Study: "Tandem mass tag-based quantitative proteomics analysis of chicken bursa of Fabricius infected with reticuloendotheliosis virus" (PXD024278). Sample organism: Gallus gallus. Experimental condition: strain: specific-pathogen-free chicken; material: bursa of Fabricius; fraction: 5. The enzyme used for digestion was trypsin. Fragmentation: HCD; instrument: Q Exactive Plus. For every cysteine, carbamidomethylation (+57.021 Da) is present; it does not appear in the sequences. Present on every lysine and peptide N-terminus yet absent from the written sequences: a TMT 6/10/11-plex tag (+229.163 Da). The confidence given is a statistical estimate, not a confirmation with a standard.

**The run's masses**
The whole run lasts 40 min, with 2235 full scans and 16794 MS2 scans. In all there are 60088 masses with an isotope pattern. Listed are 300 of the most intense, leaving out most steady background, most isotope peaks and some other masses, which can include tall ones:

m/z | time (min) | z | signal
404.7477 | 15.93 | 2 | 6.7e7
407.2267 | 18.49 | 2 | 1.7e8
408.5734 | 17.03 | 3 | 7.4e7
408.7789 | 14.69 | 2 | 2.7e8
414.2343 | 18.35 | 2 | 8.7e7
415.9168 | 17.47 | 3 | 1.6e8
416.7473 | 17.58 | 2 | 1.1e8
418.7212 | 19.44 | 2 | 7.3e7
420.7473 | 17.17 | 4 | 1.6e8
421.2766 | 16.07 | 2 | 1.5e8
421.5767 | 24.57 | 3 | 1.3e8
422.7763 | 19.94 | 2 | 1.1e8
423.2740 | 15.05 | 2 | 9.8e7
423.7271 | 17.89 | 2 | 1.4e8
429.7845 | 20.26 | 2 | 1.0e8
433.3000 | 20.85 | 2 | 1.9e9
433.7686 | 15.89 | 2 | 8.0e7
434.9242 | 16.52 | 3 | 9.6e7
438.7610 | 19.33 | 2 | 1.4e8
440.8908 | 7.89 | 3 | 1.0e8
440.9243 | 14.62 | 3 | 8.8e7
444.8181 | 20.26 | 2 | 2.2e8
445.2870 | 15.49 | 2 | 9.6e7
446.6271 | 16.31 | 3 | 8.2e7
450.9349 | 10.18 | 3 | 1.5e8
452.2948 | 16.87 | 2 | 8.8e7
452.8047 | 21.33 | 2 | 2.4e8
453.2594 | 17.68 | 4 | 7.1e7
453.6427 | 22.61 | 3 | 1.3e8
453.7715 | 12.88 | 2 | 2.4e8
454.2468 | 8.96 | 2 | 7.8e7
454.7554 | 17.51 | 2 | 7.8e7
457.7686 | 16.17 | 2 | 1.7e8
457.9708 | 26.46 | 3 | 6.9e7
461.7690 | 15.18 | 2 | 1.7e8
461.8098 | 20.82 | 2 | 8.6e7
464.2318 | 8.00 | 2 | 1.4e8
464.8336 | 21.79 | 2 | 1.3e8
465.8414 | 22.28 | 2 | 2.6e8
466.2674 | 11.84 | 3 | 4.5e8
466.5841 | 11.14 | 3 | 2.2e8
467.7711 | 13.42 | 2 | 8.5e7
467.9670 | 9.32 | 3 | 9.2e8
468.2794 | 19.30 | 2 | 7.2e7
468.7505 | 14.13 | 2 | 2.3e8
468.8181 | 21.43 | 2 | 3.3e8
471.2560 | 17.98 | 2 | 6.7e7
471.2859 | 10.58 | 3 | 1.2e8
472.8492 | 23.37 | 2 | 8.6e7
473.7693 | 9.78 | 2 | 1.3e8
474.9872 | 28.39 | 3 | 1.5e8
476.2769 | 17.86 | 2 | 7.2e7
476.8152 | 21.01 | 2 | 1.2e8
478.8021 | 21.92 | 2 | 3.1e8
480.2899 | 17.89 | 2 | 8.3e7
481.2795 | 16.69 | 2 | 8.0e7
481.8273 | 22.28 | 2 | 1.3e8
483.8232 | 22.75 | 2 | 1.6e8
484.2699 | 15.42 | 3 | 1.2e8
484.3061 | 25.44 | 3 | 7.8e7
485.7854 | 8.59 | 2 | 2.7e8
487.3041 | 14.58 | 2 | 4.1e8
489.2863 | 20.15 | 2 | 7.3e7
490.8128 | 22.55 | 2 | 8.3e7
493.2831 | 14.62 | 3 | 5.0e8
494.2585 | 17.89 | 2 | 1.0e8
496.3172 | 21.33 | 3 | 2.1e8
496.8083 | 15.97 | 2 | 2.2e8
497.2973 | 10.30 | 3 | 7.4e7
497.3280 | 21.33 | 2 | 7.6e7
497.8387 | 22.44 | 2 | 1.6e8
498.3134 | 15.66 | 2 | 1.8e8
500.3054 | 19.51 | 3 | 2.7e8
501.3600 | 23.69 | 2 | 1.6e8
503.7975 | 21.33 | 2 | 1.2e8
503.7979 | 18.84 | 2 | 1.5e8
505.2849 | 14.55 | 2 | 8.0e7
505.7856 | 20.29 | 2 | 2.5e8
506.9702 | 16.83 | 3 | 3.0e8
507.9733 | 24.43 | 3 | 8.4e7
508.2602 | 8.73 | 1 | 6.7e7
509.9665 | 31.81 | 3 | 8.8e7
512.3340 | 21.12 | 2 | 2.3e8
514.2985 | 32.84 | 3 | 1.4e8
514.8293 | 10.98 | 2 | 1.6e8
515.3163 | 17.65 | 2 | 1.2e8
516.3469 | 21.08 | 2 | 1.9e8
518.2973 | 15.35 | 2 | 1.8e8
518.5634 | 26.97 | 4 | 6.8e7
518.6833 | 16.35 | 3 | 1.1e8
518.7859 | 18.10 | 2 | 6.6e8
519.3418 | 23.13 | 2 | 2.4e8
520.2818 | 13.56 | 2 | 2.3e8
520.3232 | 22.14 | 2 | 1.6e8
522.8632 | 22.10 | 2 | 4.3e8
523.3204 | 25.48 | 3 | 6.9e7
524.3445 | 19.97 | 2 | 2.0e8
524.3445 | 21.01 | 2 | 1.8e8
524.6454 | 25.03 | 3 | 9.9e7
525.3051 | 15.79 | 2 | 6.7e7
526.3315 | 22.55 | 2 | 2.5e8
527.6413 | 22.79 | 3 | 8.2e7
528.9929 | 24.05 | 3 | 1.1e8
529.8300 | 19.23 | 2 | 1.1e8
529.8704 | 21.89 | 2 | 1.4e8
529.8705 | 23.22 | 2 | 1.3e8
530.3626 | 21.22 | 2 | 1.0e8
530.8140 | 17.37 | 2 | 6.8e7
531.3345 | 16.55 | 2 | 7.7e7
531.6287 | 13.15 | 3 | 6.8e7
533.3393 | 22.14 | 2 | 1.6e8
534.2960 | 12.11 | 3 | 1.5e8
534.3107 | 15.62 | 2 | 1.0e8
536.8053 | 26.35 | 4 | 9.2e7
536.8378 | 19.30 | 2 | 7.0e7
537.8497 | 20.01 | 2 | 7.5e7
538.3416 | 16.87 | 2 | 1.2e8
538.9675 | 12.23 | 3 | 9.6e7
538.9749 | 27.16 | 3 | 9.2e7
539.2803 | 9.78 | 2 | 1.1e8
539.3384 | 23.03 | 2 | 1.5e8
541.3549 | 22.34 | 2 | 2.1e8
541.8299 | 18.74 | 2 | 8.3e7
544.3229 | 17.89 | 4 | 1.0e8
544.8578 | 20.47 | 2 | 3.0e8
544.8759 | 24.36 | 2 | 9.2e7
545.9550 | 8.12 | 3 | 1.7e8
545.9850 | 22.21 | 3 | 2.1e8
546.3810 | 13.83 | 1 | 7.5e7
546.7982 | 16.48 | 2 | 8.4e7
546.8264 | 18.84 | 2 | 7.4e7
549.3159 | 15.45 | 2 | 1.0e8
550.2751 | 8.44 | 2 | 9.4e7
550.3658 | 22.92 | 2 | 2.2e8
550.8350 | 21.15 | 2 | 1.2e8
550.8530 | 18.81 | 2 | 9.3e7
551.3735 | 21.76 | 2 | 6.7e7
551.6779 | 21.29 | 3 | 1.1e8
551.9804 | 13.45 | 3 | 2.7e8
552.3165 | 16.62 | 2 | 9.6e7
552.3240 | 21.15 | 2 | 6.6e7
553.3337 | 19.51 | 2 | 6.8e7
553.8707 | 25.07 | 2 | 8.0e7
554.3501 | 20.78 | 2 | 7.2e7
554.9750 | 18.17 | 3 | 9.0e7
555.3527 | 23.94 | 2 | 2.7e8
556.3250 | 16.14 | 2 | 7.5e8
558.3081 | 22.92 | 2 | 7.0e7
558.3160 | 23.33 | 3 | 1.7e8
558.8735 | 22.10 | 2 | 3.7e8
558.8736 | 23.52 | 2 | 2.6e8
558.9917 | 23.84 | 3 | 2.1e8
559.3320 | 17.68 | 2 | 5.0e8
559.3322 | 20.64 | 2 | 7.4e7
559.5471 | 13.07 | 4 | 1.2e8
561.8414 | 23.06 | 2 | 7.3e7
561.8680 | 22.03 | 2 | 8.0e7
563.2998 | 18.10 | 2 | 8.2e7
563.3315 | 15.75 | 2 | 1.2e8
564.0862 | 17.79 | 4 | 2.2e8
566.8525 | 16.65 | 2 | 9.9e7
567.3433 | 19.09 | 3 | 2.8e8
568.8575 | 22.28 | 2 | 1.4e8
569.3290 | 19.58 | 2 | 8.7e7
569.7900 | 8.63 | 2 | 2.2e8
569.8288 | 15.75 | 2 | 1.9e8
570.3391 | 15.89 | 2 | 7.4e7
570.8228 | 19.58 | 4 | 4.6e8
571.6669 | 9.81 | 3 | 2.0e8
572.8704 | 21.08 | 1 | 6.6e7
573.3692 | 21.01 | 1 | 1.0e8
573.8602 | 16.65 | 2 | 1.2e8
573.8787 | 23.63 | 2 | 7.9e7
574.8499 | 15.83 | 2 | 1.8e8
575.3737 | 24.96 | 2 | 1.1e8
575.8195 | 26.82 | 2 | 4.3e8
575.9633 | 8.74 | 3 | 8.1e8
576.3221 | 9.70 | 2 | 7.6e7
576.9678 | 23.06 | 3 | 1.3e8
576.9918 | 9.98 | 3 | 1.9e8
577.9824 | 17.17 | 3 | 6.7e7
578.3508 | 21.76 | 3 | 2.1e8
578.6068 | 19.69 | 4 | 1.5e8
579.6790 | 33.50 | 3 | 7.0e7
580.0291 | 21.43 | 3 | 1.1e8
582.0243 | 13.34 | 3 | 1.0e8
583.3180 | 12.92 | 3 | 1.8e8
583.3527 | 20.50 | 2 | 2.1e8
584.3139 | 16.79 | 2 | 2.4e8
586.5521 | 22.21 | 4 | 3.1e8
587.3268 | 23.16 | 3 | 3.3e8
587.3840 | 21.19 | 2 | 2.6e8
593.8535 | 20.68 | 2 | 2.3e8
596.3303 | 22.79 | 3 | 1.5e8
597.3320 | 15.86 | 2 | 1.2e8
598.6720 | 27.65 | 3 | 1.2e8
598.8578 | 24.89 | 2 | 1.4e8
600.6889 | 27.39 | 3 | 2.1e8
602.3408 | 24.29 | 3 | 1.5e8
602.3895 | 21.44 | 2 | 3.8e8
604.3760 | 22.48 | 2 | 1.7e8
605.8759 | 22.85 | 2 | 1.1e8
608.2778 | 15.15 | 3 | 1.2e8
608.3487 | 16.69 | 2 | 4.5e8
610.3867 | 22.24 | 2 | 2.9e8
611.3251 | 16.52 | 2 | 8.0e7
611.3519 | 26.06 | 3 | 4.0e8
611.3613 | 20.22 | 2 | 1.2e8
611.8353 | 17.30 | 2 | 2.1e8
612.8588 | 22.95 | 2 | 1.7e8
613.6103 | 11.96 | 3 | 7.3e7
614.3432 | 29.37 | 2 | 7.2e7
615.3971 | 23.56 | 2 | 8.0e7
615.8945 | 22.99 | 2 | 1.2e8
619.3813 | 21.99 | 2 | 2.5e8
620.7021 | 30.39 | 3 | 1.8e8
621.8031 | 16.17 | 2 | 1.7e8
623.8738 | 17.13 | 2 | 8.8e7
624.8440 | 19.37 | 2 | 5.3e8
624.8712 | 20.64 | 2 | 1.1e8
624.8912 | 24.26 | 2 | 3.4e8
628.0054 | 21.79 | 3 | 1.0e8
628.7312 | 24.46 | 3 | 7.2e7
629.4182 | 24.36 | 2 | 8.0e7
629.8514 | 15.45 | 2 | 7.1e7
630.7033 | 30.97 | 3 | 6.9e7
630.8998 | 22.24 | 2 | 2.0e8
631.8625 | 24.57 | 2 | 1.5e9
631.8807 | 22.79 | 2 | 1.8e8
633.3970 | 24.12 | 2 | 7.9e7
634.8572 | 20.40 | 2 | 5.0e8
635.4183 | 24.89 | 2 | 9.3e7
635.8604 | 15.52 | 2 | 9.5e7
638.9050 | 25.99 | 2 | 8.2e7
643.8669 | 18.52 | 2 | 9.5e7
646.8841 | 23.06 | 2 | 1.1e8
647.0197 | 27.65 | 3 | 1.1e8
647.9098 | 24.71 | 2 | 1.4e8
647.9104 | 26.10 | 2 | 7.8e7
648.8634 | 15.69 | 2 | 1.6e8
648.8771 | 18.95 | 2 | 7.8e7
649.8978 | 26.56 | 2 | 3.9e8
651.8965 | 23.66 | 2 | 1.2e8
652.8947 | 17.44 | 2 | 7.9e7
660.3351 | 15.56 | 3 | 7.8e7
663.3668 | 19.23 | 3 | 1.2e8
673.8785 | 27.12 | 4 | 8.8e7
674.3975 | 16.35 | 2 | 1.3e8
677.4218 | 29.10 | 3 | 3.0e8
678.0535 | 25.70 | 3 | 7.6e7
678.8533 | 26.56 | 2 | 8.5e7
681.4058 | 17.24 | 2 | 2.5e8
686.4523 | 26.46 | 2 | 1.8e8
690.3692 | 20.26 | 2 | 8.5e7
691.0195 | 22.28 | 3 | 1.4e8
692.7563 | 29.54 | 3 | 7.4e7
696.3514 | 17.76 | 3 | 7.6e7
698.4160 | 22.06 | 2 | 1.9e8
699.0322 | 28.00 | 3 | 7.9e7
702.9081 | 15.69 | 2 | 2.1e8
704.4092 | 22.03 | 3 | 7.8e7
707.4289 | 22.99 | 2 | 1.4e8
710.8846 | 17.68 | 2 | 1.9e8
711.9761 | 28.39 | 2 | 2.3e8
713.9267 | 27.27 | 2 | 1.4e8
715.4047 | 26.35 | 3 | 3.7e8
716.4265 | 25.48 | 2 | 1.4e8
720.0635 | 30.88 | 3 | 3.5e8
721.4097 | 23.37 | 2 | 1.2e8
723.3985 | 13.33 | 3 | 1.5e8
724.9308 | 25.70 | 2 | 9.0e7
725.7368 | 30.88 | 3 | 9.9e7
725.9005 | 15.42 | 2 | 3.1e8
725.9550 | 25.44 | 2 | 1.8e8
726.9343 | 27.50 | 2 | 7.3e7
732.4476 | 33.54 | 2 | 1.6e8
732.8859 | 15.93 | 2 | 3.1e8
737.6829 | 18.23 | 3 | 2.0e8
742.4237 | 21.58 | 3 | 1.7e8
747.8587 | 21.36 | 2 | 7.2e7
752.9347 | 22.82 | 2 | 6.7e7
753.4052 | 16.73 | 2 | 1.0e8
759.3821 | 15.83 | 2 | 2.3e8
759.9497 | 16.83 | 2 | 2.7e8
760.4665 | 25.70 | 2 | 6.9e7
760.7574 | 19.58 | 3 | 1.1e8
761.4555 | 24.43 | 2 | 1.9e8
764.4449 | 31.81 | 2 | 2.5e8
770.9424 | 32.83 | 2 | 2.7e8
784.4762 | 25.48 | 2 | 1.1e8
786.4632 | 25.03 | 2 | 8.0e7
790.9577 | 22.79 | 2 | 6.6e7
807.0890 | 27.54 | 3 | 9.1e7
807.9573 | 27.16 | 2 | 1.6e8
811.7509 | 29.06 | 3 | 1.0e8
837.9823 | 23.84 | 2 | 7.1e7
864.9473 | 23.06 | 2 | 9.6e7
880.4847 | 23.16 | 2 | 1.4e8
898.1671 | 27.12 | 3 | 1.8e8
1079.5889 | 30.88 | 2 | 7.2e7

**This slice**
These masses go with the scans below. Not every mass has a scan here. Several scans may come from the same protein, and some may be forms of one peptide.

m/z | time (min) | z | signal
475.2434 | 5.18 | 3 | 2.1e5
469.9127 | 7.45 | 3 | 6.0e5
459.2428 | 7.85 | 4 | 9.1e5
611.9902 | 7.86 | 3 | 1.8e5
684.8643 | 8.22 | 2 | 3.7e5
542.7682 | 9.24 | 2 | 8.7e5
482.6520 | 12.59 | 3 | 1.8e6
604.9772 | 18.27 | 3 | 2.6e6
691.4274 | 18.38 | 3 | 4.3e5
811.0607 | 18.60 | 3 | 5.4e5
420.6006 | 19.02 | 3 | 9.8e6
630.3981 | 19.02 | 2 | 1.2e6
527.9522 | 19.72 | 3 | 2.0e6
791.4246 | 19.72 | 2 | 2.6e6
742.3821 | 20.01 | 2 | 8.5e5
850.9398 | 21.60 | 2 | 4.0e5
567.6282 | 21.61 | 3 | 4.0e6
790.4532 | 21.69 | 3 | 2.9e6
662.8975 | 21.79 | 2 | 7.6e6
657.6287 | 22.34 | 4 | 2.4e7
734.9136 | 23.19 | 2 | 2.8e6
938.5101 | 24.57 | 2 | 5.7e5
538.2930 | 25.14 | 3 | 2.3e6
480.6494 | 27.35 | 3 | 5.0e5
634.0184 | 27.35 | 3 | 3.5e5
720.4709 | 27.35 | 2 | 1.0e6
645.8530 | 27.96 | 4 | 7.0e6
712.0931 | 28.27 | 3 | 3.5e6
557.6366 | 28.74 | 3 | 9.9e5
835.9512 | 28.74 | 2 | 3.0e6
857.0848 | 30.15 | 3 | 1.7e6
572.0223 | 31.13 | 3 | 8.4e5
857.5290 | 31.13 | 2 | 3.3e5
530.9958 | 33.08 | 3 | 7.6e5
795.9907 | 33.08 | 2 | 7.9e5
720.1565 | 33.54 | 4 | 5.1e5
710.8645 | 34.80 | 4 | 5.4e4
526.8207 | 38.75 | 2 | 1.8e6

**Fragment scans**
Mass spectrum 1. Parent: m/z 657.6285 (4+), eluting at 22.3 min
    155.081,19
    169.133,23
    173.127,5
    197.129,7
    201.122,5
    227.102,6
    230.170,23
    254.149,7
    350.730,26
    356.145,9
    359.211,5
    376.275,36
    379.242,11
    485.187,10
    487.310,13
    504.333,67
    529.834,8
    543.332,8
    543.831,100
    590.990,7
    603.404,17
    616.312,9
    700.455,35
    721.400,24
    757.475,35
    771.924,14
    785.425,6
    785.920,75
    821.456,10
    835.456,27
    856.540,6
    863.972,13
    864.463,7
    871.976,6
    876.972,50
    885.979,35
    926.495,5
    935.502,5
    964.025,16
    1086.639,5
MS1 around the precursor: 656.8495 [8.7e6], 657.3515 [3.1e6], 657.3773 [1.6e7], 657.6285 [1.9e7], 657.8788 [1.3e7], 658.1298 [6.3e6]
What each peak is: 155.08 (internal-GP), 169.13 (internal-PV-CO), 173.13 (internal-VT-CO), 197.13 (internal-PV), 201.12 (internal-VT), 227.10 (internal-PE), 230.17 (whole tag), 254.15 (internal-VGP), 350.73 (y4^2+), 356.15 (internal-PEE), 359.21 (b1), 376.28 (y1), 379.24 (y5^2+), 485.19 (internal-PEEE), 487.31 (y2-NH3), 504.33 (y2), 543.83 (b6^2+), 603.40 (y3), 616.31 (b4), 700.46 (y4), 721.40 (b9^2+), 757.48 (y5), 785.92 (b10^2+), 835.46 (b11^2+), 856.54 (y6), 876.97 (b12-H2O^2+), 885.98 (b12^2+), 964.03 (b14^2+)
Potential peptides:
#1 EAGELKPEEEVTVGPVQK as its M+1 isotope	0.99

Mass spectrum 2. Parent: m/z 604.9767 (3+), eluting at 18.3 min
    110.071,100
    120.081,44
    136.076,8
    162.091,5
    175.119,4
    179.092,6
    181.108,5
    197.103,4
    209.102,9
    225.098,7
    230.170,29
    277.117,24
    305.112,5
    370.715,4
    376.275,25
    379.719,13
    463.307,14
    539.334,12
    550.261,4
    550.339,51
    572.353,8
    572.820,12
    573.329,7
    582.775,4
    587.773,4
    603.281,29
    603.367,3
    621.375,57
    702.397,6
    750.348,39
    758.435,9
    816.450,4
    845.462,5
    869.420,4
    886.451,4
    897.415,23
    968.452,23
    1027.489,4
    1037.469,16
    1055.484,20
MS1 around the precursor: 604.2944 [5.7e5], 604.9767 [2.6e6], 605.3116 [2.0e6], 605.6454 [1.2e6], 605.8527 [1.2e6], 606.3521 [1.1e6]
What each peak is: 110.07 (immonium H), 120.08 (immonium F), 181.11 (internal-HA-CO), 197.10 (internal-SH-CO), 209.10 (internal-HA), 225.10 (internal-SH), 230.17 (whole tag), 370.72 (y5-H2O^2+), 376.28 (y1), 379.72 (y5^2+), 463.31 (y2), 550.34 (y3), 587.77 (b8-H2O^2+), 603.28 (b3), 603.37 (y4-H2O), 621.38 (y4), 750.35 (b4), 758.44 (y5), 845.46 (y6), 869.42 (a5), 897.42 (b5), 968.45 (b6), 1027.49 (a7), 1037.47 (b7-H2O), 1055.48 (b7)
Potential peptides:
#1 EEDFFASHASSK	0.99

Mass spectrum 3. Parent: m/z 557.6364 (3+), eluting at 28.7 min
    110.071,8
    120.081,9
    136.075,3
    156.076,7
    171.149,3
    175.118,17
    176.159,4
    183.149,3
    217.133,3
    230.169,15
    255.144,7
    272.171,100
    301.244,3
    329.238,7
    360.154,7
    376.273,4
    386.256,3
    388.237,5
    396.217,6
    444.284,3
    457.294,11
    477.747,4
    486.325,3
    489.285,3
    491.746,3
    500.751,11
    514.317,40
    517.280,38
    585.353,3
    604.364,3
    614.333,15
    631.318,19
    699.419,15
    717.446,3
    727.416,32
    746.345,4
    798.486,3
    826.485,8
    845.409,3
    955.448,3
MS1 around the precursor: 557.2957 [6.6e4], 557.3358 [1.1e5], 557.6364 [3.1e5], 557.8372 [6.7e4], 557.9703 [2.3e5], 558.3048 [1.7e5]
What each peak is: 120.08 (immonium F), 175.12 (y1), 230.17 (whole tag), 255.14 (y2-NH3), 272.17 (y2), 360.15 (internal-DPF), 388.24 (b2), 489.29 (a3), 517.28 (b3), 614.33 (b4), 631.32 (y5), 699.42 (a5), 727.42 (b5), 746.35 (y6), 798.49 (a6), 826.49 (b6), 845.41 (y7)
Potential peptides:
#1 GTEPIVVDPFDPR	0.99

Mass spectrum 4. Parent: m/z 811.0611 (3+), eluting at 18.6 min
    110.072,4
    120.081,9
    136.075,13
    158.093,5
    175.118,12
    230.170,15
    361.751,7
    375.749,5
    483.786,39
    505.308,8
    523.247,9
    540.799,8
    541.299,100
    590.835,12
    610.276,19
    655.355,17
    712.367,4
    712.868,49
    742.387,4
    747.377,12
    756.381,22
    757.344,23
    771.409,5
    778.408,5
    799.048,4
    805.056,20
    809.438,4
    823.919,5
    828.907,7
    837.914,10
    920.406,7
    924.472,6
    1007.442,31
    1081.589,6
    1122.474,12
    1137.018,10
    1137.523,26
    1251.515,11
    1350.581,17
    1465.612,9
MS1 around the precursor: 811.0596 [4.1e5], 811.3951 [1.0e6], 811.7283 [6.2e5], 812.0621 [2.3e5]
What each peak is: 120.08 (immonium F), 136.08 (immonium Y), 158.09 (y1-NH3), 175.12 (y1), 230.17 (whole tag), 375.75 (b2^2+), 483.79 (b4^2+), 523.25 (y5), 541.30 (b5^2+), 590.84 (b6^2+), 610.28 (y6), 655.36 (b7^2+), 712.87 (b8^2+), 747.38 (b9-H2O^2+), 756.38 (b9^2+), 757.34 (y7), 805.06 (prec-H2O^3+), 828.91 (b10-H2O^2+), 837.91 (b10^2+), 920.41 (y8), 1007.44 (y9), 1081.59 (b5), 1122.47 (y10), 1251.52 (y11), 1350.58 (y12), 1465.61 (y13)
Potential peptides:
#1 KYTDDVEDSYFSSSSSR	0.99

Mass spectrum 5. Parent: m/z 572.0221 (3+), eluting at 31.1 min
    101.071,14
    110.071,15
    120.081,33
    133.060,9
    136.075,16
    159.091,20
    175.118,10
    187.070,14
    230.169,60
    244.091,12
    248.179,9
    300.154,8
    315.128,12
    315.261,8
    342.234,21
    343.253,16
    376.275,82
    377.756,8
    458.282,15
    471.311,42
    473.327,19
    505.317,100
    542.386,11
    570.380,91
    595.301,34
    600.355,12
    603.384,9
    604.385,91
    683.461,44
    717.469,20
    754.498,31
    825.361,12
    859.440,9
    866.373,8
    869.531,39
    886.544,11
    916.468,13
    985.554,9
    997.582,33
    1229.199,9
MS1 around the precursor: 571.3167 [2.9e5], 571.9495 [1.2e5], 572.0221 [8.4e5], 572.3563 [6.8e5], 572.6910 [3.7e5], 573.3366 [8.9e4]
What each peak is: 101.07 (immonium Q), 187.07 (internal-AD), 230.17 (whole tag), 244.09 (internal-DQ), 300.15 (internal-IAD), 315.13 (internal-ADQ), 315.26 (a1), 343.25 (b1), 376.28 (y1), 471.31 (b2), 505.32 (y2), 542.39 (a3), 570.38 (b3), 604.39 (y3), 683.46 (b4), 717.47 (y4), 754.50 (b5), 869.53 (b6), 997.58 (b7)
Potential peptides:
#1 LQVIADQLVEK	0.99

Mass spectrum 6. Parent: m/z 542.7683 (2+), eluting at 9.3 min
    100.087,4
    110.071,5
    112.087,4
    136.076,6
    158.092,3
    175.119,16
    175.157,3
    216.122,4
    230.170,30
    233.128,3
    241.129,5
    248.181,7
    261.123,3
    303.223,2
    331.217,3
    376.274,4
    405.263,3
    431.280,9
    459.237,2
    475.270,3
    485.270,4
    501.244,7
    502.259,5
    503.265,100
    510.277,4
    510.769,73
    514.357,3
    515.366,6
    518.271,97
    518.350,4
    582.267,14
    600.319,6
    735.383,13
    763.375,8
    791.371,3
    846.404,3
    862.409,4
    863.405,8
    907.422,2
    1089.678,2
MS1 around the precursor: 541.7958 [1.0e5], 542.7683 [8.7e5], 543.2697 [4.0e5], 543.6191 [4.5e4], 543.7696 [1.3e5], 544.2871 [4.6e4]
What each peak is: 112.09 (immonium R-NH3), 136.08 (immonium Y), 158.09 (y1-NH3), 175.12 (y1), 230.17 (whole tag), 303.22 (a1), 331.22 (b1), 475.27 (a3), 503.27 (b3), 510.77 (prec-CH4SO^2+), 518.27 (y4-CH4SO), 582.27 (y4), 600.32 (b4), 735.38 (a5), 763.38 (b5)
Potential peptides:
#1 TGDPYM[Oxidation]R	0.99

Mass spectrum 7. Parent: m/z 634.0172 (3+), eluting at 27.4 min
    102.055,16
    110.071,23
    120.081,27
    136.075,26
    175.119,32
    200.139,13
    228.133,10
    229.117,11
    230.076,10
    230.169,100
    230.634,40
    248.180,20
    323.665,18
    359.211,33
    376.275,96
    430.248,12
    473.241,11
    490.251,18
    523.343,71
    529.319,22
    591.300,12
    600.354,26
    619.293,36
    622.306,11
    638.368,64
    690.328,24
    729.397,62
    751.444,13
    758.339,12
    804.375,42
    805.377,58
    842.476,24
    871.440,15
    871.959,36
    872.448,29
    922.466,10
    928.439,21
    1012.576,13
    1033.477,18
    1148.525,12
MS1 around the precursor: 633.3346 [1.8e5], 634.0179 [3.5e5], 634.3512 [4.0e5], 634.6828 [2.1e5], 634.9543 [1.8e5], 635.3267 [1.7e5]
What each peak is: 102.06 (immonium E), 175.12 (y1), 230.17 (whole tag), 230.63 (y3^2+), 323.67 (y5^2+), 359.21 (b1), 430.25 (b2), 473.24 (y8^2+), 529.32 (b3), 600.35 (b4), 729.40 (b5), 758.34 (y6-NH3), 842.48 (b6), 928.44 (y8-NH3), 1012.58 (b8)
Potential peptides:
#1 EAVAEILGIEADRER	0.99
Likely also present: EMEANLDNIDFK/3 at m/z 633.00, with 376.28 (y1), 490.25 (b2), 523.34 (y2), 619.29 (b3), 638.37 (y3), 690.33 (b4), 804.38 (b5)

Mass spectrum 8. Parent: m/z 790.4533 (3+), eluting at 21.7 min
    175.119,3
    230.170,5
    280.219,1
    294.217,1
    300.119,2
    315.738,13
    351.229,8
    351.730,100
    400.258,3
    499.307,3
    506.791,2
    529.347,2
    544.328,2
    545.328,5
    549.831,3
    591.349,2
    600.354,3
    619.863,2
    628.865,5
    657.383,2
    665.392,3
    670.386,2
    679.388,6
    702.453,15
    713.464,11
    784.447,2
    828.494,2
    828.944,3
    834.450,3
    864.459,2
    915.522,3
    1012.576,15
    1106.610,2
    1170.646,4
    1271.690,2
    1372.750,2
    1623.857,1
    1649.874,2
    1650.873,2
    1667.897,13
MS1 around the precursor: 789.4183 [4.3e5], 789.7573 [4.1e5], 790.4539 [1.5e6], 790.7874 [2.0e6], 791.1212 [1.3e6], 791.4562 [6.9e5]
What each peak is: 175.12 (y1), 230.17 (whole tag), 294.22 (b1^2+), 351.73 (b2^2+), 702.45 (b2), 834.45 (y14^2+), 1271.69 (y11-H2O), 1649.87 (y14-H2O), 1650.87 (y14-NH3), 1667.90 (y14)
Potential peptides:
#1 KDLQHPNEFIRGSTLR	0.50

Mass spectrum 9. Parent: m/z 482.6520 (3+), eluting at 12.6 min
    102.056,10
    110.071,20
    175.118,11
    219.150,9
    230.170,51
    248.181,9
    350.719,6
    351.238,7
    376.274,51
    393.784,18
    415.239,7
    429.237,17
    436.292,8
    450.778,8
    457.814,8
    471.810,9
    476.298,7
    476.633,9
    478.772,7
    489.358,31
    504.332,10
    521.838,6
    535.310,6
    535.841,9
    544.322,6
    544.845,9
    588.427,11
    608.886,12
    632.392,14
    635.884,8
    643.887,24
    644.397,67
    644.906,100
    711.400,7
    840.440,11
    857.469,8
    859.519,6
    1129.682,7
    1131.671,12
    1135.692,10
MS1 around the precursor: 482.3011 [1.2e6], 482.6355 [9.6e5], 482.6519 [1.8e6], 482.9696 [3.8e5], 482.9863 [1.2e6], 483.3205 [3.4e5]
What each peak is: 230.17 (whole tag), 351.24 (b3^2+), 376.27 (y1), 436.29 (b5^2+), 471.81 (b6^2+), 504.33 (y2), 535.84 (b7^2+), 632.39 (y4), 859.52 (y7)
Potential peptides:
#1 KGGLGAQK	0.95

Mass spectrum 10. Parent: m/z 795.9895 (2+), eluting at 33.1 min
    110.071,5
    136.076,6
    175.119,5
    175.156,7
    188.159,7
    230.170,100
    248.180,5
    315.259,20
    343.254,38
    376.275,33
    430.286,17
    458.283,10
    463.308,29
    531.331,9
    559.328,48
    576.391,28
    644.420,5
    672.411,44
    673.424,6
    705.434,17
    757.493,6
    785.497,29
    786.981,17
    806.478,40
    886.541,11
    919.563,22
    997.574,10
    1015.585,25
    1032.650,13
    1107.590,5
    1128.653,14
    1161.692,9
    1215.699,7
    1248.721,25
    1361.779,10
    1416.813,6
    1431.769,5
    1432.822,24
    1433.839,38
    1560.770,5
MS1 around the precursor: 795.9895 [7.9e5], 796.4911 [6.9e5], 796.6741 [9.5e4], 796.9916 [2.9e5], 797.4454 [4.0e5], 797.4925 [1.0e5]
What each peak is: 230.17 (whole tag), 315.26 (a1), 343.25 (b1), 376.28 (y1), 430.29 (b2), 463.31 (y2), 531.33 (a3), 559.33 (b3), 576.39 (y3), 644.42 (a4), 672.41 (b4), 705.43 (y4), 785.50 (b5), 786.98 (prec-H2O^2+), 806.48 (y5), 886.54 (b6), 919.56 (y6), 997.57 (b7-H2O), 1015.59 (b7), 1032.65 (y7), 1161.69 (y8), 1215.70 (b9), 1248.72 (y9)
Potential peptides:
#1 LSELITEISK	0.99

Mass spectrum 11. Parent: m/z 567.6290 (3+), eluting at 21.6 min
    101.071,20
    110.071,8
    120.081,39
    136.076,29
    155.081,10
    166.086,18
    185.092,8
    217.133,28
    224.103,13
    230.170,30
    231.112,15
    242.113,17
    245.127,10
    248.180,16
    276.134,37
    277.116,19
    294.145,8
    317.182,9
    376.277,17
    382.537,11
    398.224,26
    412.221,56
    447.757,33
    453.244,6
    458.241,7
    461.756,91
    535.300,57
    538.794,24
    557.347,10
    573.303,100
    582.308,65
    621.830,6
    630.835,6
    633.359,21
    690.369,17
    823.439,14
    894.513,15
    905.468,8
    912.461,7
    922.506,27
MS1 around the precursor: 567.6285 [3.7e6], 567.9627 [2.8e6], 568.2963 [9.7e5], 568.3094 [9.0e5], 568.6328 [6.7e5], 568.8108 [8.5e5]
What each peak is: 136.08 (immonium Y), 230.17 (whole tag), 317.18 (y3^2+), 376.28 (y1), 557.35 (b3), 633.36 (y3), 905.47 (b6)
Potential peptides:
#1 VDLTCSYPCK	0.90

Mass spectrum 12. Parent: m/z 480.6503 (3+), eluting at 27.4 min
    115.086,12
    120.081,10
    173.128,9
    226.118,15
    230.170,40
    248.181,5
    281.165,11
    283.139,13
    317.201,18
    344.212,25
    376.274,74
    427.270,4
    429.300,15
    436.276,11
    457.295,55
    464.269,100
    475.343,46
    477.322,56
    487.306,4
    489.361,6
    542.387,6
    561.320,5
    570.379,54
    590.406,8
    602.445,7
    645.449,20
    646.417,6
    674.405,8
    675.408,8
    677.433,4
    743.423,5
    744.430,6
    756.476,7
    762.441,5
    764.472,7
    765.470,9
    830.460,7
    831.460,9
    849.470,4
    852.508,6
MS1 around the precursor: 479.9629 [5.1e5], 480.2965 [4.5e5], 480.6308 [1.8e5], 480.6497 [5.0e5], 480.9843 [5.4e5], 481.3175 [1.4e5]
What each peak is: 226.12 (internal-PQ), 230.17 (whole tag), 283.14 (internal-PQG), 344.21 (b1), 376.27 (y1), 427.27 (y6-NH3^2+), 429.30 (a2), 457.30 (b2), 475.34 (y2), 542.39 (a3), 570.38 (b3), 645.45 (y4), 756.48 (y5-NH3), 852.51 (b6)
Potential peptides:
#1 NLIPQGIVK	0.99
Likely also present: SFPISSLTK/3 at m/z 479.96, with 464.27 (b2), 477.32 (y2), 561.32 (b3), 590.41 (y3), 674.41 (b4), 677.43 (y4), 764.47 (y5)

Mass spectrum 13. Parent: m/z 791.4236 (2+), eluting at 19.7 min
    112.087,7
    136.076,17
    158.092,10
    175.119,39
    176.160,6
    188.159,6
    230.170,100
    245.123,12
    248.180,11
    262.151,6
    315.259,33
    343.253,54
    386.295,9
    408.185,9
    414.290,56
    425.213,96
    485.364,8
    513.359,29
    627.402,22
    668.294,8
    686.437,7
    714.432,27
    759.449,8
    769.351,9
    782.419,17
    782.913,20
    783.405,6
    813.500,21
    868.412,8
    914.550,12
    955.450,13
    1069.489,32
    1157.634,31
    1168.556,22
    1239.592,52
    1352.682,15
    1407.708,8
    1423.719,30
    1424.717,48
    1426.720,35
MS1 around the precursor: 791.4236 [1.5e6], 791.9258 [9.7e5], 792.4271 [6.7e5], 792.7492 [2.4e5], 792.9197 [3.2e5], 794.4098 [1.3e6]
What each peak is: 112.09 (immonium R-NH3), 136.08 (immonium Y), 158.09 (y1-NH3), 175.12 (y1), 230.17 (whole tag), 245.12 (y2-NH3), 262.15 (y2), 315.26 (a1), 343.25 (b1), 386.30 (a2), 408.19 (y3-NH3), 414.29 (b2), 425.21 (y3), 485.36 (a3), 513.36 (b3), 627.40 (b4), 668.29 (y6), 686.44 (a5), 714.43 (b5), 769.35 (y7), 782.42 (prec-H2O^2+), 782.91 (prec-NH3^2+), 813.50 (b6), 868.41 (y8), 914.55 (b7), 955.45 (y9), 1069.49 (y10), 1157.63 (b10), 1168.56 (y11), 1239.59 (y12)
Potential peptides:
#1 LAVNSVTAGDYSR	0.99

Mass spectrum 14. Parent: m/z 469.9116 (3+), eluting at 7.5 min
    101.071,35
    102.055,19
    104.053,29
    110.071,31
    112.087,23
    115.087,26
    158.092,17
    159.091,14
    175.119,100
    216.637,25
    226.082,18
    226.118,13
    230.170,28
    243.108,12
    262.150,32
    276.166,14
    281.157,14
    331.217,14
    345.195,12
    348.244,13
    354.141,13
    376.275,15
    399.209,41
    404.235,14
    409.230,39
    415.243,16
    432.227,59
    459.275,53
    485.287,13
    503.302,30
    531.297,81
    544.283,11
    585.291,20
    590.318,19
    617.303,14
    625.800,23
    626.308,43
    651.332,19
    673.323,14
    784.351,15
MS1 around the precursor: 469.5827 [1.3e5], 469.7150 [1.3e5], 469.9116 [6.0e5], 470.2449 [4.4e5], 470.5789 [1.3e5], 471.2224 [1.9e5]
What each peak is: 101.07 (immonium Q), 102.06 (immonium E), 104.05 (immonium M), 112.09 (immonium R-NH3), 158.09 (y1-NH3), 175.12 (y1), 216.64 (y3^2+), 230.17 (whole tag), 281.16 (y4^2+), 331.22 (b1), 415.24 (y3-NH3), 459.28 (b2), 544.28 (y4-NH3), 590.32 (b3), 617.30 (b8^2+), 673.32 (y5-NH3)
Potential peptides:
#1 TQMQEETRR	0.98

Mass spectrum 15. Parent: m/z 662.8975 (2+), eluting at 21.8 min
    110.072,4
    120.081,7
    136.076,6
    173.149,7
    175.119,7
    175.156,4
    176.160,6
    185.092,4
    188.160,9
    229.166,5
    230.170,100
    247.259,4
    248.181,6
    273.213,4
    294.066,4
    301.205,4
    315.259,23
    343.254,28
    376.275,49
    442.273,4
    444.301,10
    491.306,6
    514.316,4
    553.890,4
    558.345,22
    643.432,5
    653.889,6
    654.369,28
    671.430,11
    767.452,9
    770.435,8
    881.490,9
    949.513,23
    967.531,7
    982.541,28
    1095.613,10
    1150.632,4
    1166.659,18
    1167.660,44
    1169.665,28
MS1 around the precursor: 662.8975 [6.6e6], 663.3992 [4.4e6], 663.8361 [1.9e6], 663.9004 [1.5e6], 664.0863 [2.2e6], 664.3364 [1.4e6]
What each peak is: 136.08 (immonium Y), 230.17 (whole tag), 315.26 (a1), 343.25 (b1), 376.28 (y1), 444.30 (b2), 491.31 (y2), 558.35 (b3), 643.43 (a4), 653.89 (prec-H2O^2+), 654.37 (y3), 671.43 (b4), 767.45 (y4), 881.49 (y5), 949.51 (b6), 982.54 (y6)
Potential peptides:
#1 ITNIYDK	0.99

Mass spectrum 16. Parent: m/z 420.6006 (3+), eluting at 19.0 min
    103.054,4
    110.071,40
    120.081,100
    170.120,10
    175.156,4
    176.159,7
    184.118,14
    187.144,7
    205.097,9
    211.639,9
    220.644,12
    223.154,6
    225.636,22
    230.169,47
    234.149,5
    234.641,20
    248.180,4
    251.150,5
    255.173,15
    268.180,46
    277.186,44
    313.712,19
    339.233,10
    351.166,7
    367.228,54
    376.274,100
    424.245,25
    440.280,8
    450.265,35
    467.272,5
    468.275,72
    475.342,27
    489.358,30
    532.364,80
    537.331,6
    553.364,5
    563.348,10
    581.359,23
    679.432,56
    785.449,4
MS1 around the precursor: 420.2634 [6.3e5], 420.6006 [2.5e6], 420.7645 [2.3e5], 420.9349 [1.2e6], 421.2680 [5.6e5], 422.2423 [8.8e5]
What each peak is: 110.07 (immonium H), 120.08 (immonium F), 184.12 (b1^2+), 205.10 (internal-FG), 225.64 (b2-H2O^2+), 230.17 (whole tag), 234.64 (b2^2+), 339.23 (a1), 367.23 (b1), 376.27 (y1), 440.28 (a2), 450.27 (b2-H2O), 468.28 (b2), 475.34 (y2), 532.36 (y3), 553.36 (a3), 563.35 (b3-H2O), 581.36 (b3), 679.43 (y4), 785.45 (b5)
Potential peptides:
#1 HTIFGVK	0.99

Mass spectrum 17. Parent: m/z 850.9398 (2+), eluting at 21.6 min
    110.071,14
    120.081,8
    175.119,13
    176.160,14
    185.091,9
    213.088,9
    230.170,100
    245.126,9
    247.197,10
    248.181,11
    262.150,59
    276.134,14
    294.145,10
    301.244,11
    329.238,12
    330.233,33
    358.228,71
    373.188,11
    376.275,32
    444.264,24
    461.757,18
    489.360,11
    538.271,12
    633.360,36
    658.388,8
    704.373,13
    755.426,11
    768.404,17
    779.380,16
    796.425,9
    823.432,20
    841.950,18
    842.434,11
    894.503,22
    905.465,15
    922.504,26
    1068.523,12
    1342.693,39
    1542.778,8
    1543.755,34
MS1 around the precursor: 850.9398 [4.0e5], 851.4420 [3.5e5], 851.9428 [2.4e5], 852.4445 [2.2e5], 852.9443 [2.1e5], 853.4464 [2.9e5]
The same neutral mass as scan 11, in a different charge state and at about the same time. Shared peaks include that scan's b6, y1 and y3.
What each peak is: 230.17 (whole tag), 301.24 (a1), 329.24 (b1), 376.28 (y1), 444.26 (b2), 633.36 (y3), 658.39 (b4), 796.43 (y4), 842.43 (prec-NH3^2+), 905.47 (b6), 1068.52 (b7)
Potential peptides:
#1 VDLTCSYPCK	0.99

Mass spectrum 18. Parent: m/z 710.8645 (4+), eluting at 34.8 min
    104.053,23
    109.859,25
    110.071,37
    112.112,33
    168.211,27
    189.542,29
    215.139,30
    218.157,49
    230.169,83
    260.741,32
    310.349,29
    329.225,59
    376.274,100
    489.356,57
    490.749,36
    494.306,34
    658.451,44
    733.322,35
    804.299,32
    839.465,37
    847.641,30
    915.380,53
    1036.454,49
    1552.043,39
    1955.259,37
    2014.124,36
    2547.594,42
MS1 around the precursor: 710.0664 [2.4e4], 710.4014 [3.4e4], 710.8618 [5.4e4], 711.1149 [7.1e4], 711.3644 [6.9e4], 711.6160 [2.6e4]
What each peak is: nothing assigned
Potential peptides: unknown

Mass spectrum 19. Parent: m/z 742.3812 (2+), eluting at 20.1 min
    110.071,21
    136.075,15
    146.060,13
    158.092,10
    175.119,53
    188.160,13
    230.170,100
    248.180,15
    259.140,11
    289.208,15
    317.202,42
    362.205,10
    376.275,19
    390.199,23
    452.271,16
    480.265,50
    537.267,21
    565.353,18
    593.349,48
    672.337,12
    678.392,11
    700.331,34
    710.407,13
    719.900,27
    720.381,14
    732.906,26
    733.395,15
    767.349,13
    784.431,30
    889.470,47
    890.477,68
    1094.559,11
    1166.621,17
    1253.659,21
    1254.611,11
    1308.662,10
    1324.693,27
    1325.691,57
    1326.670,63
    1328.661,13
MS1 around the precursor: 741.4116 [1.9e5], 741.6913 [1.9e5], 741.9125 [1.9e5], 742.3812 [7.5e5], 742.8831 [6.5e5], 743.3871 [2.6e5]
What each peak is: 136.08 (immonium Y), 158.09 (y1-NH3), 175.12 (y1), 230.17 (whole tag), 362.21 (a1), 390.20 (b1), 537.27 (b2), 672.34 (a3), 700.33 (b3), 784.43 (y7), 1094.56 (y9)
Potential peptides:
#1 CFYPPTTVNR	0.60

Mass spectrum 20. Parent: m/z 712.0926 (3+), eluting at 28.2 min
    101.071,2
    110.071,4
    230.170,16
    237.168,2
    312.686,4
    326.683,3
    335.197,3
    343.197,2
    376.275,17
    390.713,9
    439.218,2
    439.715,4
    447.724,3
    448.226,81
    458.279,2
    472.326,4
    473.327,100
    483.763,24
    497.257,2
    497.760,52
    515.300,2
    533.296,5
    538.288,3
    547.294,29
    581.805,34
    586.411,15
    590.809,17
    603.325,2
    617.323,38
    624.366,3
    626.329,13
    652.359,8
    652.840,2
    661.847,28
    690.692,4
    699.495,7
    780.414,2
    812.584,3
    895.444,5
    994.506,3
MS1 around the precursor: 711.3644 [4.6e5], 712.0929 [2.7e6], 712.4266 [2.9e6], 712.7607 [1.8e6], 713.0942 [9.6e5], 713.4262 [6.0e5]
What each peak is: 101.07 (immonium Q), 110.07 (immonium H), 230.17 (whole tag), 237.17 (y2^2+), 326.68 (b4^2+), 343.20 (internal-SAAL), 376.28 (y1), 390.71 (b5^2+), 439.22 (b6-H2O^2+), 439.72 (b6-NH3^2+), 448.23 (b6^2+), 458.28 (b2), 473.33 (y2), 497.76 (b7^2+), 515.30 (b3), 538.29 (b8-H2O^2+), 547.29 (b8^2+), 581.81 (b9-H2O^2+), 586.41 (y3), 590.81 (b9^2+), 617.32 (b10-H2O^2+), 624.37 (a4), 626.33 (b10^2+), 652.36 (b4), 652.84 (b11-H2O^2+), 661.85 (b11^2+), 699.50 (y4), 780.41 (b5), 812.58 (y5), 895.44 (b6), 994.51 (b7)
Potential peptides:
#1 VEGHQDVVSAALLIPK	0.99

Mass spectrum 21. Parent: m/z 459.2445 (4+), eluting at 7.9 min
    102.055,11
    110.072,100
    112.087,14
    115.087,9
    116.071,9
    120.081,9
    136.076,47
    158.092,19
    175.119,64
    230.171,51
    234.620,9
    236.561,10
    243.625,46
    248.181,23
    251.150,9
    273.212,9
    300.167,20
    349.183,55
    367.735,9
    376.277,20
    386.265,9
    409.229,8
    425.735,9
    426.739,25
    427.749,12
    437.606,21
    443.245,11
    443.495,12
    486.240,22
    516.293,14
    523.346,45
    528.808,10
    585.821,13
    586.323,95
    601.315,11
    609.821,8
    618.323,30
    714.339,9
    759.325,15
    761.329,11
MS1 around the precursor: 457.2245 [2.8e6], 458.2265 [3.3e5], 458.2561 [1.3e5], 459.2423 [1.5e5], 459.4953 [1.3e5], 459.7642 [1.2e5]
What each peak is: 102.06 (immonium E), 110.07 (immonium H), 112.09 (immonium R-NH3), 158.09 (y1-NH3), 175.12 (y1), 230.17 (whole tag), 234.62 (y4-H2O^2+), 243.63 (y4^2+), 251.15 (internal-LH), 300.17 (y5^2+), 349.18 (y3), 367.74 (b2^2+), 443.25 (prec-CH4SO^4+), 443.50 (prec-CH4SO^4+ 13C), 486.24 (y4), 618.32 (b6^2+)
Potential peptides:
#1 M[Oxidation]KEQEDLHSSR	0.99

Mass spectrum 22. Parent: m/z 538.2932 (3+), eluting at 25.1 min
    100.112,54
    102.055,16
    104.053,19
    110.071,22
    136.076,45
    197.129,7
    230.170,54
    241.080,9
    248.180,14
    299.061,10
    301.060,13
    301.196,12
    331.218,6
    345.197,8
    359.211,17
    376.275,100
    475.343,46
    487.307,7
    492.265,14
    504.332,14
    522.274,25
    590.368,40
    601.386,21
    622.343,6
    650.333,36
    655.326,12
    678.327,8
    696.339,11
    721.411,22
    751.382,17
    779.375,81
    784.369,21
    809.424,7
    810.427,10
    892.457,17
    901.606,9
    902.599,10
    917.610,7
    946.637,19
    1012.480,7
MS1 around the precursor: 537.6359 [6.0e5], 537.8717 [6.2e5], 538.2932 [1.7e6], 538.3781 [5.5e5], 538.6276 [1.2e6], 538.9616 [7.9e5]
What each peak is: nothing assigned
Potential peptides: no peptide assigned

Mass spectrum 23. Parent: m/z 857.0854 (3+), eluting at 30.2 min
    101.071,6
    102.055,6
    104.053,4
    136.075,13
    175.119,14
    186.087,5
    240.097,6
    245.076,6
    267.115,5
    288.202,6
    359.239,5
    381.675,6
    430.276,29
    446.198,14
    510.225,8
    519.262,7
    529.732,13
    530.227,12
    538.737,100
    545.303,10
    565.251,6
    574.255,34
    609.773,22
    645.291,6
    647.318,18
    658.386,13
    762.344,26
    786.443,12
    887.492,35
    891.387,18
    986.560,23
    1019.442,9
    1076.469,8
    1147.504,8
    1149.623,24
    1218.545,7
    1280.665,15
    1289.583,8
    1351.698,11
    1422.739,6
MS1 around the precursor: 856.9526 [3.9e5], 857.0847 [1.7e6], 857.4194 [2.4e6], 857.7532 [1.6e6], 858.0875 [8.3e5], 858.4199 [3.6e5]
What each peak is: 101.07 (immonium Q), 102.06 (immonium E), 104.05 (immonium M), 136.08 (immonium Y), 175.12 (y1), 186.09 (internal-QG), 245.08 (internal-DE), 288.20 (y2), 359.24 (y3), 430.28 (y4), 519.26 (b3), 545.30 (y5), 647.32 (b4), 658.39 (y6), 762.34 (b5), 786.44 (y7), 887.49 (y8), 891.39 (b6), 986.56 (y9), 1019.44 (b7), 1076.47 (b8), 1147.50 (b9), 1149.62 (y10), 1218.55 (b10), 1280.67 (y11), 1289.58 (b11), 1351.70 (y12), 1422.74 (y13)
Potential peptides:
#1 DSSQDEQGAAAMYVTQLDAALR	0.99

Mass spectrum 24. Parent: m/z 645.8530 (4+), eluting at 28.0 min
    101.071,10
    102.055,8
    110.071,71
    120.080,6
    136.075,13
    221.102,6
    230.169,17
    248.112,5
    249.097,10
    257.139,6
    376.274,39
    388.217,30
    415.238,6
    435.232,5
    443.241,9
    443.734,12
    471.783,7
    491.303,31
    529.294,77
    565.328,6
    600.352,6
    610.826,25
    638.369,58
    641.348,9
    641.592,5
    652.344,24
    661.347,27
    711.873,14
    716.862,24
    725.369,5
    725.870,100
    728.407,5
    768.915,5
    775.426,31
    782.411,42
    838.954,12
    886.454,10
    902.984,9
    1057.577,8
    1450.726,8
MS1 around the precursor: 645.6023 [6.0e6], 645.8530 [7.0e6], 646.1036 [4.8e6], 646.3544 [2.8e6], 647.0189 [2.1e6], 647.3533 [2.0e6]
What each peak is: 101.07 (immonium Q), 102.06 (immonium E), 110.07 (immonium H), 120.08 (immonium F), 136.08 (immonium Y), 230.17 (whole tag), 376.27 (y1), 388.22 (y4^2+), 415.24 (b6^2+), 443.24 (y5-H2O^2+), 443.73 (y5-NH3^2+), 471.78 (b7^2+), 491.30 (y2), 529.29 (b8^2+), 565.33 (y7^2+), 610.83 (b9^2+), 638.37 (y3), 641.35 (prec-NH3^4+), 652.34 (b10-H2O^2+), 661.35 (b10^2+), 716.86 (b11-H2O^2+), 725.87 (b11^2+), 775.43 (y4), 782.41 (b12^2+), 838.95 (b13^2+), 886.45 (y5-NH3), 902.98 (b14^2+), 1057.58 (b8), 1450.73 (b11)
Potential peptides:
#1 RPASSTIDYTELLQHFDK as its M+1 isotope	0.99

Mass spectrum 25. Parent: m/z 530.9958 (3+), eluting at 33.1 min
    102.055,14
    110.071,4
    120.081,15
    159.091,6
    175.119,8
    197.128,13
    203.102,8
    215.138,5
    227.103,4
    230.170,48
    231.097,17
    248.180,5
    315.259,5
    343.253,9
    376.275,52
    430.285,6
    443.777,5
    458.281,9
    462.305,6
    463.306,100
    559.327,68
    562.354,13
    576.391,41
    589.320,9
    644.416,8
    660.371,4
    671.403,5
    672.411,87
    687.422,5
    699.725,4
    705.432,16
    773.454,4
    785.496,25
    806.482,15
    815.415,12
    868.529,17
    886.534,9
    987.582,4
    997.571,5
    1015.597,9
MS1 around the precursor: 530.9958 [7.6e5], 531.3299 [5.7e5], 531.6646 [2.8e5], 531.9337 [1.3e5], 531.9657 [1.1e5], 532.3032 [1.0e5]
The same neutral mass as scan 10, in a different charge state and at about the same time. The peaks in common include scan 10's b4, b5, b6, y1, y2, y3, y4 and y5.
What each peak is: 102.06 (immonium E), 197.13 (internal-IT-H2O), 203.10 (internal-TE-CO), 215.14 (internal-IT), 230.17 (whole tag), 231.10 (internal-TE), 315.26 (a1), 343.25 (b1), 376.28 (y1), 430.29 (b2), 463.31 (y2), 559.33 (b3), 576.39 (y3), 644.42 (a4), 672.41 (b4), 687.42 (y4-H2O), 705.43 (y4), 785.50 (b5), 806.48 (y5), 868.53 (b6-H2O), 886.53 (b6), 997.57 (b7-H2O)
Potential peptides:
#1 LSELITEISK	0.99

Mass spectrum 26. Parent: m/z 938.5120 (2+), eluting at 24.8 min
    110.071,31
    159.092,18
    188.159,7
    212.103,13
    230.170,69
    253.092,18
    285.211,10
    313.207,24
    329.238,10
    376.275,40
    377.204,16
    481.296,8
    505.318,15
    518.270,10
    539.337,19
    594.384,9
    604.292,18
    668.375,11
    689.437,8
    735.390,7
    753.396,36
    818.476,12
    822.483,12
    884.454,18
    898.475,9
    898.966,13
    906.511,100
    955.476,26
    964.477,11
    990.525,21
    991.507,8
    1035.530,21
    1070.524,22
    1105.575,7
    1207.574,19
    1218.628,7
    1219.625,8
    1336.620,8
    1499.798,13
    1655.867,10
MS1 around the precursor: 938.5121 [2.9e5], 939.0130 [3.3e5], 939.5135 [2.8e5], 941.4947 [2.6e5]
What each peak is: 230.17 (whole tag), 376.28 (y1), 377.20 (b1), 481.30 (b3-CH4SO), 505.32 (y2), 689.44 (y4), 818.48 (y5), 906.51 (prec-CH4SO^2+), 990.53 (y7), 1218.63 (y9), 1219.63 (y9 13C), 1499.80 (y12)
Potential peptides:
#1 M[Oxidation]PAILDGDEAIEK	0.99

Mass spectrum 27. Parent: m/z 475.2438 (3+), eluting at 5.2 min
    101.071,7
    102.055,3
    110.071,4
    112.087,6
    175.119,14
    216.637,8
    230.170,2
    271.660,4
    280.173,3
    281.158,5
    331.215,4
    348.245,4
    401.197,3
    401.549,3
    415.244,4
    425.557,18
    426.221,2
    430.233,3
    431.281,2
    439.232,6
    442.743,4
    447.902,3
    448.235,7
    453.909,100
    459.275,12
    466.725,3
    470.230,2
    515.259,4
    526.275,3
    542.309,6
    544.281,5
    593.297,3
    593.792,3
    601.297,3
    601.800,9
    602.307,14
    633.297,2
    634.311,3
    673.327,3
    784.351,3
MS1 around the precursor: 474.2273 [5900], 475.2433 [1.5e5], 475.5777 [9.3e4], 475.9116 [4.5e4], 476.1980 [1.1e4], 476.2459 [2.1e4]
Compared with scan 14, this peptide measures about 16.00 Da heavier. Recurring here: scan 14's b1, b2, y1, y3^2+ and y4^2+.
What each peak is: 101.07 (immonium Q), 102.06 (immonium E), 112.09 (immonium R-NH3), 175.12 (y1), 216.64 (y3^2+), 230.17 (whole tag), 281.16 (y4^2+), 331.22 (b1), 401.20 (y6-NH3^2+), 415.24 (y3-NH3), 431.28 (a2), 453.91 (prec-CH4SO^3+), 459.28 (b2), 542.31 (b3-CH4SO), 544.28 (y4-NH3), 673.33 (y5-NH3)
Potential peptides:
#1 TQM[Oxidation]QEETRR	0.99

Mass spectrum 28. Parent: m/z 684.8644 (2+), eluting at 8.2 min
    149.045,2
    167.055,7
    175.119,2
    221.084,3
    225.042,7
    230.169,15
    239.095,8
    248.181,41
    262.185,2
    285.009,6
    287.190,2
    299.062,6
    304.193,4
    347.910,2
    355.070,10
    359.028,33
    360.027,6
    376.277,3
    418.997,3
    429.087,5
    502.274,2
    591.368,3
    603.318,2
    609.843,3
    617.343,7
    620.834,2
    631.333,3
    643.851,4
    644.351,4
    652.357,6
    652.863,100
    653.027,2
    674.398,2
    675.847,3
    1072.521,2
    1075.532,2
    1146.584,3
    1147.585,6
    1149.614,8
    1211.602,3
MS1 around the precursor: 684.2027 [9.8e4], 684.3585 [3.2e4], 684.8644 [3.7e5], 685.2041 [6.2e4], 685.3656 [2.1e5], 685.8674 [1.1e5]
What each peak is: 230.17 (whole tag), 287.19 (b1), 376.28 (y1), 502.27 (b3), 591.37 (y3), 631.33 (b4), 652.86 (prec-CH4SO^2+), 675.85 (prec-H2O^2+)
Potential peptides:
#1 GTNEM[Oxidation]NTK	0.60

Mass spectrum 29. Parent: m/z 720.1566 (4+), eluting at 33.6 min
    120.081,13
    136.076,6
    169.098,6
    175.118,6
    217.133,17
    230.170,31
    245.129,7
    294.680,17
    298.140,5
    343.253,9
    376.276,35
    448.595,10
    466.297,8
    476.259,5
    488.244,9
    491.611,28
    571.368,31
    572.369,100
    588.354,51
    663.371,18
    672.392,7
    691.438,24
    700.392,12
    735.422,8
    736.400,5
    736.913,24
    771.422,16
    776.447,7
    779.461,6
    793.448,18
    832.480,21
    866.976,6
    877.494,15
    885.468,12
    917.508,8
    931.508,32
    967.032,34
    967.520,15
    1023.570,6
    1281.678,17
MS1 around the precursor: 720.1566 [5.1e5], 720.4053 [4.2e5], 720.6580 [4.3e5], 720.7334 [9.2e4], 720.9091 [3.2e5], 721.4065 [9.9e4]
What each peak is: 120.08 (immonium F), 136.08 (immonium Y), 217.13 (internal-PF-CO), 230.17 (whole tag), 245.13 (internal-PF), 294.68 (y3^2+), 376.28 (y1), 448.60 (b7^3+), 466.30 (b2), 491.61 (b8^3+), 588.35 (y3), 672.39 (b7^2+), 735.42 (y4), 736.91 (b8^2+), 793.45 (b9^2+), 832.48 (y5), 866.98 (b10^2+), 931.51 (b11^2+), 967.03 (b12^2+), 1023.57 (b13^2+)
Potential peptides:
#1 HVLEDYKEIFEALPFPDK	0.99

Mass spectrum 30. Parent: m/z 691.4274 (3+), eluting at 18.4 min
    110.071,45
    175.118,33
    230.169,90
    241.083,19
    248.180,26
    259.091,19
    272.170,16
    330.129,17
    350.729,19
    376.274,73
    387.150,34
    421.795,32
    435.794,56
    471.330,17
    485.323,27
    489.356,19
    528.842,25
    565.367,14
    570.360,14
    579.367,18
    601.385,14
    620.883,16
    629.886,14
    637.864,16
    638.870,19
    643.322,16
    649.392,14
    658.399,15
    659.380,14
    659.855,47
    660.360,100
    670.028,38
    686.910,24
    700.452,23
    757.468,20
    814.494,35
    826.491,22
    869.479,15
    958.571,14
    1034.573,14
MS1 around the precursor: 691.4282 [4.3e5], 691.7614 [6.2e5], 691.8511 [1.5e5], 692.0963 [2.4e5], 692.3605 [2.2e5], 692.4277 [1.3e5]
What each peak is: 230.17 (whole tag), 350.73 (y4^2+), 376.27 (y1), 435.79 (b4^2+), 485.32 (b5^2+), 489.36 (y2), 528.84 (b6^2+), 570.36 (b7-H2O^2+), 579.37 (b7^2+), 620.88 (b8-H2O^2+), 629.89 (b8^2+), 649.39 (b9-H2O^2+), 658.40 (b9^2+), 686.91 (b10^2+), 700.45 (y4), 757.47 (y5), 814.49 (y6)
Potential peptides:
#1 KSPVVSTTGGPNLK	0.99

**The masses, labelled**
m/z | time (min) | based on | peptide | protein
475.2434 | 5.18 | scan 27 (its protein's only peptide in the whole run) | TQM[Oxidation]QEETRR | MLXIP (rests on one peptide)
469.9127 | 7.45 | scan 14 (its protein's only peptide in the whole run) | TQMQEETRR | MLXIP (rests on one peptide)
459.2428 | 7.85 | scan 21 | M[Oxidation]KEQEDLHSSR | ARFGAP3
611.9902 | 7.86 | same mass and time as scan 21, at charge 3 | M[Oxidation]KEQEDLHSSR | ARFGAP3
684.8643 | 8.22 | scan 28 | GTNEM[Oxidation]NTK (uncertain) | VILL, if the peptide is right
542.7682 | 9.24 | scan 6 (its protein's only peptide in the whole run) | TGDPYM[Oxidation]R | TUBGCP3 (rests on one peptide)
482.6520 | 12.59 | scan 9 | KGGLGAQK | ARFGAP3
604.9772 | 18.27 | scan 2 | EEDFFASHASSK | ARFGAP3
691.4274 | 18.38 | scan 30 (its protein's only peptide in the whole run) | KSPVVSTTGGPNLK | PMS2 (rests on one peptide)
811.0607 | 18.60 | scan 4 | KYTDDVEDSYFSSSSSR | ARFGAP3
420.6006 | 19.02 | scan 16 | HTIFGVK | PIGR
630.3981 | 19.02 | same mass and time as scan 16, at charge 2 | HTIFGVK | PIGR
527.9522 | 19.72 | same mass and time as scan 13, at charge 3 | LAVNSVTAGDYSR | TSN
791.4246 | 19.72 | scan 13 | LAVNSVTAGDYSR | TSN
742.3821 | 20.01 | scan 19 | CFYPPTTVNR (uncertain) | PIGR, if the peptide is right
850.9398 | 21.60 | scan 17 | VDLTCSYPCK | PIGR
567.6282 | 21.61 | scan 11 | VDLTCSYPCK | PIGR
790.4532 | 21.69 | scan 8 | KDLQHPNEFIRGSTLR (only a guess) | COPB1, if the peptide is right
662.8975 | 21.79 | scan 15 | ITNIYDK | Methyltransferase type 11 domain-containing protein (A0A8V0YKG3)
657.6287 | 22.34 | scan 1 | EAGELKPEEEVTVGPVQK as its M+1 isotope | COPB1
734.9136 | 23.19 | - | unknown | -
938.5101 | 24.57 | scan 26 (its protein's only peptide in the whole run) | M[Oxidation]PAILDGDEAIEK | HMCES (rests on one peptide)
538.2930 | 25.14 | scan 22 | unknown | -
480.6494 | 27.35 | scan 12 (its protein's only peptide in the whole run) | NLIPQGIVK | TUSC2 (rests on one peptide)
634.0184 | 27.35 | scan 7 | EAVAEILGIEADRER | TSN
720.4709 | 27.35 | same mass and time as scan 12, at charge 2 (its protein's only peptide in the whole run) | NLIPQGIVK | TUSC2 (rests on one peptide)
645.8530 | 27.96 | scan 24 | RPASSTIDYTELLQHFDK as its M+1 isotope | VAC14
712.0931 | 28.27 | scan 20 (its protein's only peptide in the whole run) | VEGHQDVVSAALLIPK | WDFY1 (rests on one peptide)
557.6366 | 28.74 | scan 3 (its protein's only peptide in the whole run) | GTEPIVVDPFDPR | CBL (rests on one peptide)
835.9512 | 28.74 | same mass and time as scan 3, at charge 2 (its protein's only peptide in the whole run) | GTEPIVVDPFDPR | CBL (rests on one peptide)
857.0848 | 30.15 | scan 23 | DSSQDEQGAAAMYVTQLDAALR | VILL
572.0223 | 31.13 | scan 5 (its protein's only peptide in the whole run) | LQVIADQLVEK | ASCC1 (rests on one peptide)
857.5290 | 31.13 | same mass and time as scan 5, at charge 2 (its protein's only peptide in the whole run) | LQVIADQLVEK | ASCC1 (rests on one peptide)
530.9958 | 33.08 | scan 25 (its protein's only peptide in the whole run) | LSELITEISK | SENP7 (rests on one peptide)
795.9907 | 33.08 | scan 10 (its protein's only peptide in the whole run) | LSELITEISK | SENP7 (rests on one peptide)
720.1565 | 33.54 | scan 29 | HVLEDYKEIFEALPFPDK | Methyltransferase type 11 domain-containing protein (A0A8V0YKG3)
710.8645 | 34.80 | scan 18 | unknown | -
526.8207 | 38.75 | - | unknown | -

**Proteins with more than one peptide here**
- Scans 2, 4, 9 and 21: 4 peptides of ADP-ribosylation factor GTPase-activating protein 3 (ARFGAP3, A0A8V0YLF1). These scans cover residues 198-209, 277-284, 303-313 and 389-405 of its 568 residues.
- Scans 7 and 13: 2 peptides of Translin (TSN, P79769). These scans cover residues 117-131 and 154-166 of its 229 residues.
- Scans 11, 16 and 17: 2 peptides of Polymeric immunoglobulin receptor (PIGR, A0A8V1ACV0). These scans cover residues 269-275 and 387-396 of its 661 residues. Scan 19 may belong here too.
- Scans 15 and 29: 2 peptides of Methyltransferase type 11 domain-containing protein (LOC424014, A0A8V0YKG3). These scans cover residues 189-206 and 209-215 of its 283 residues.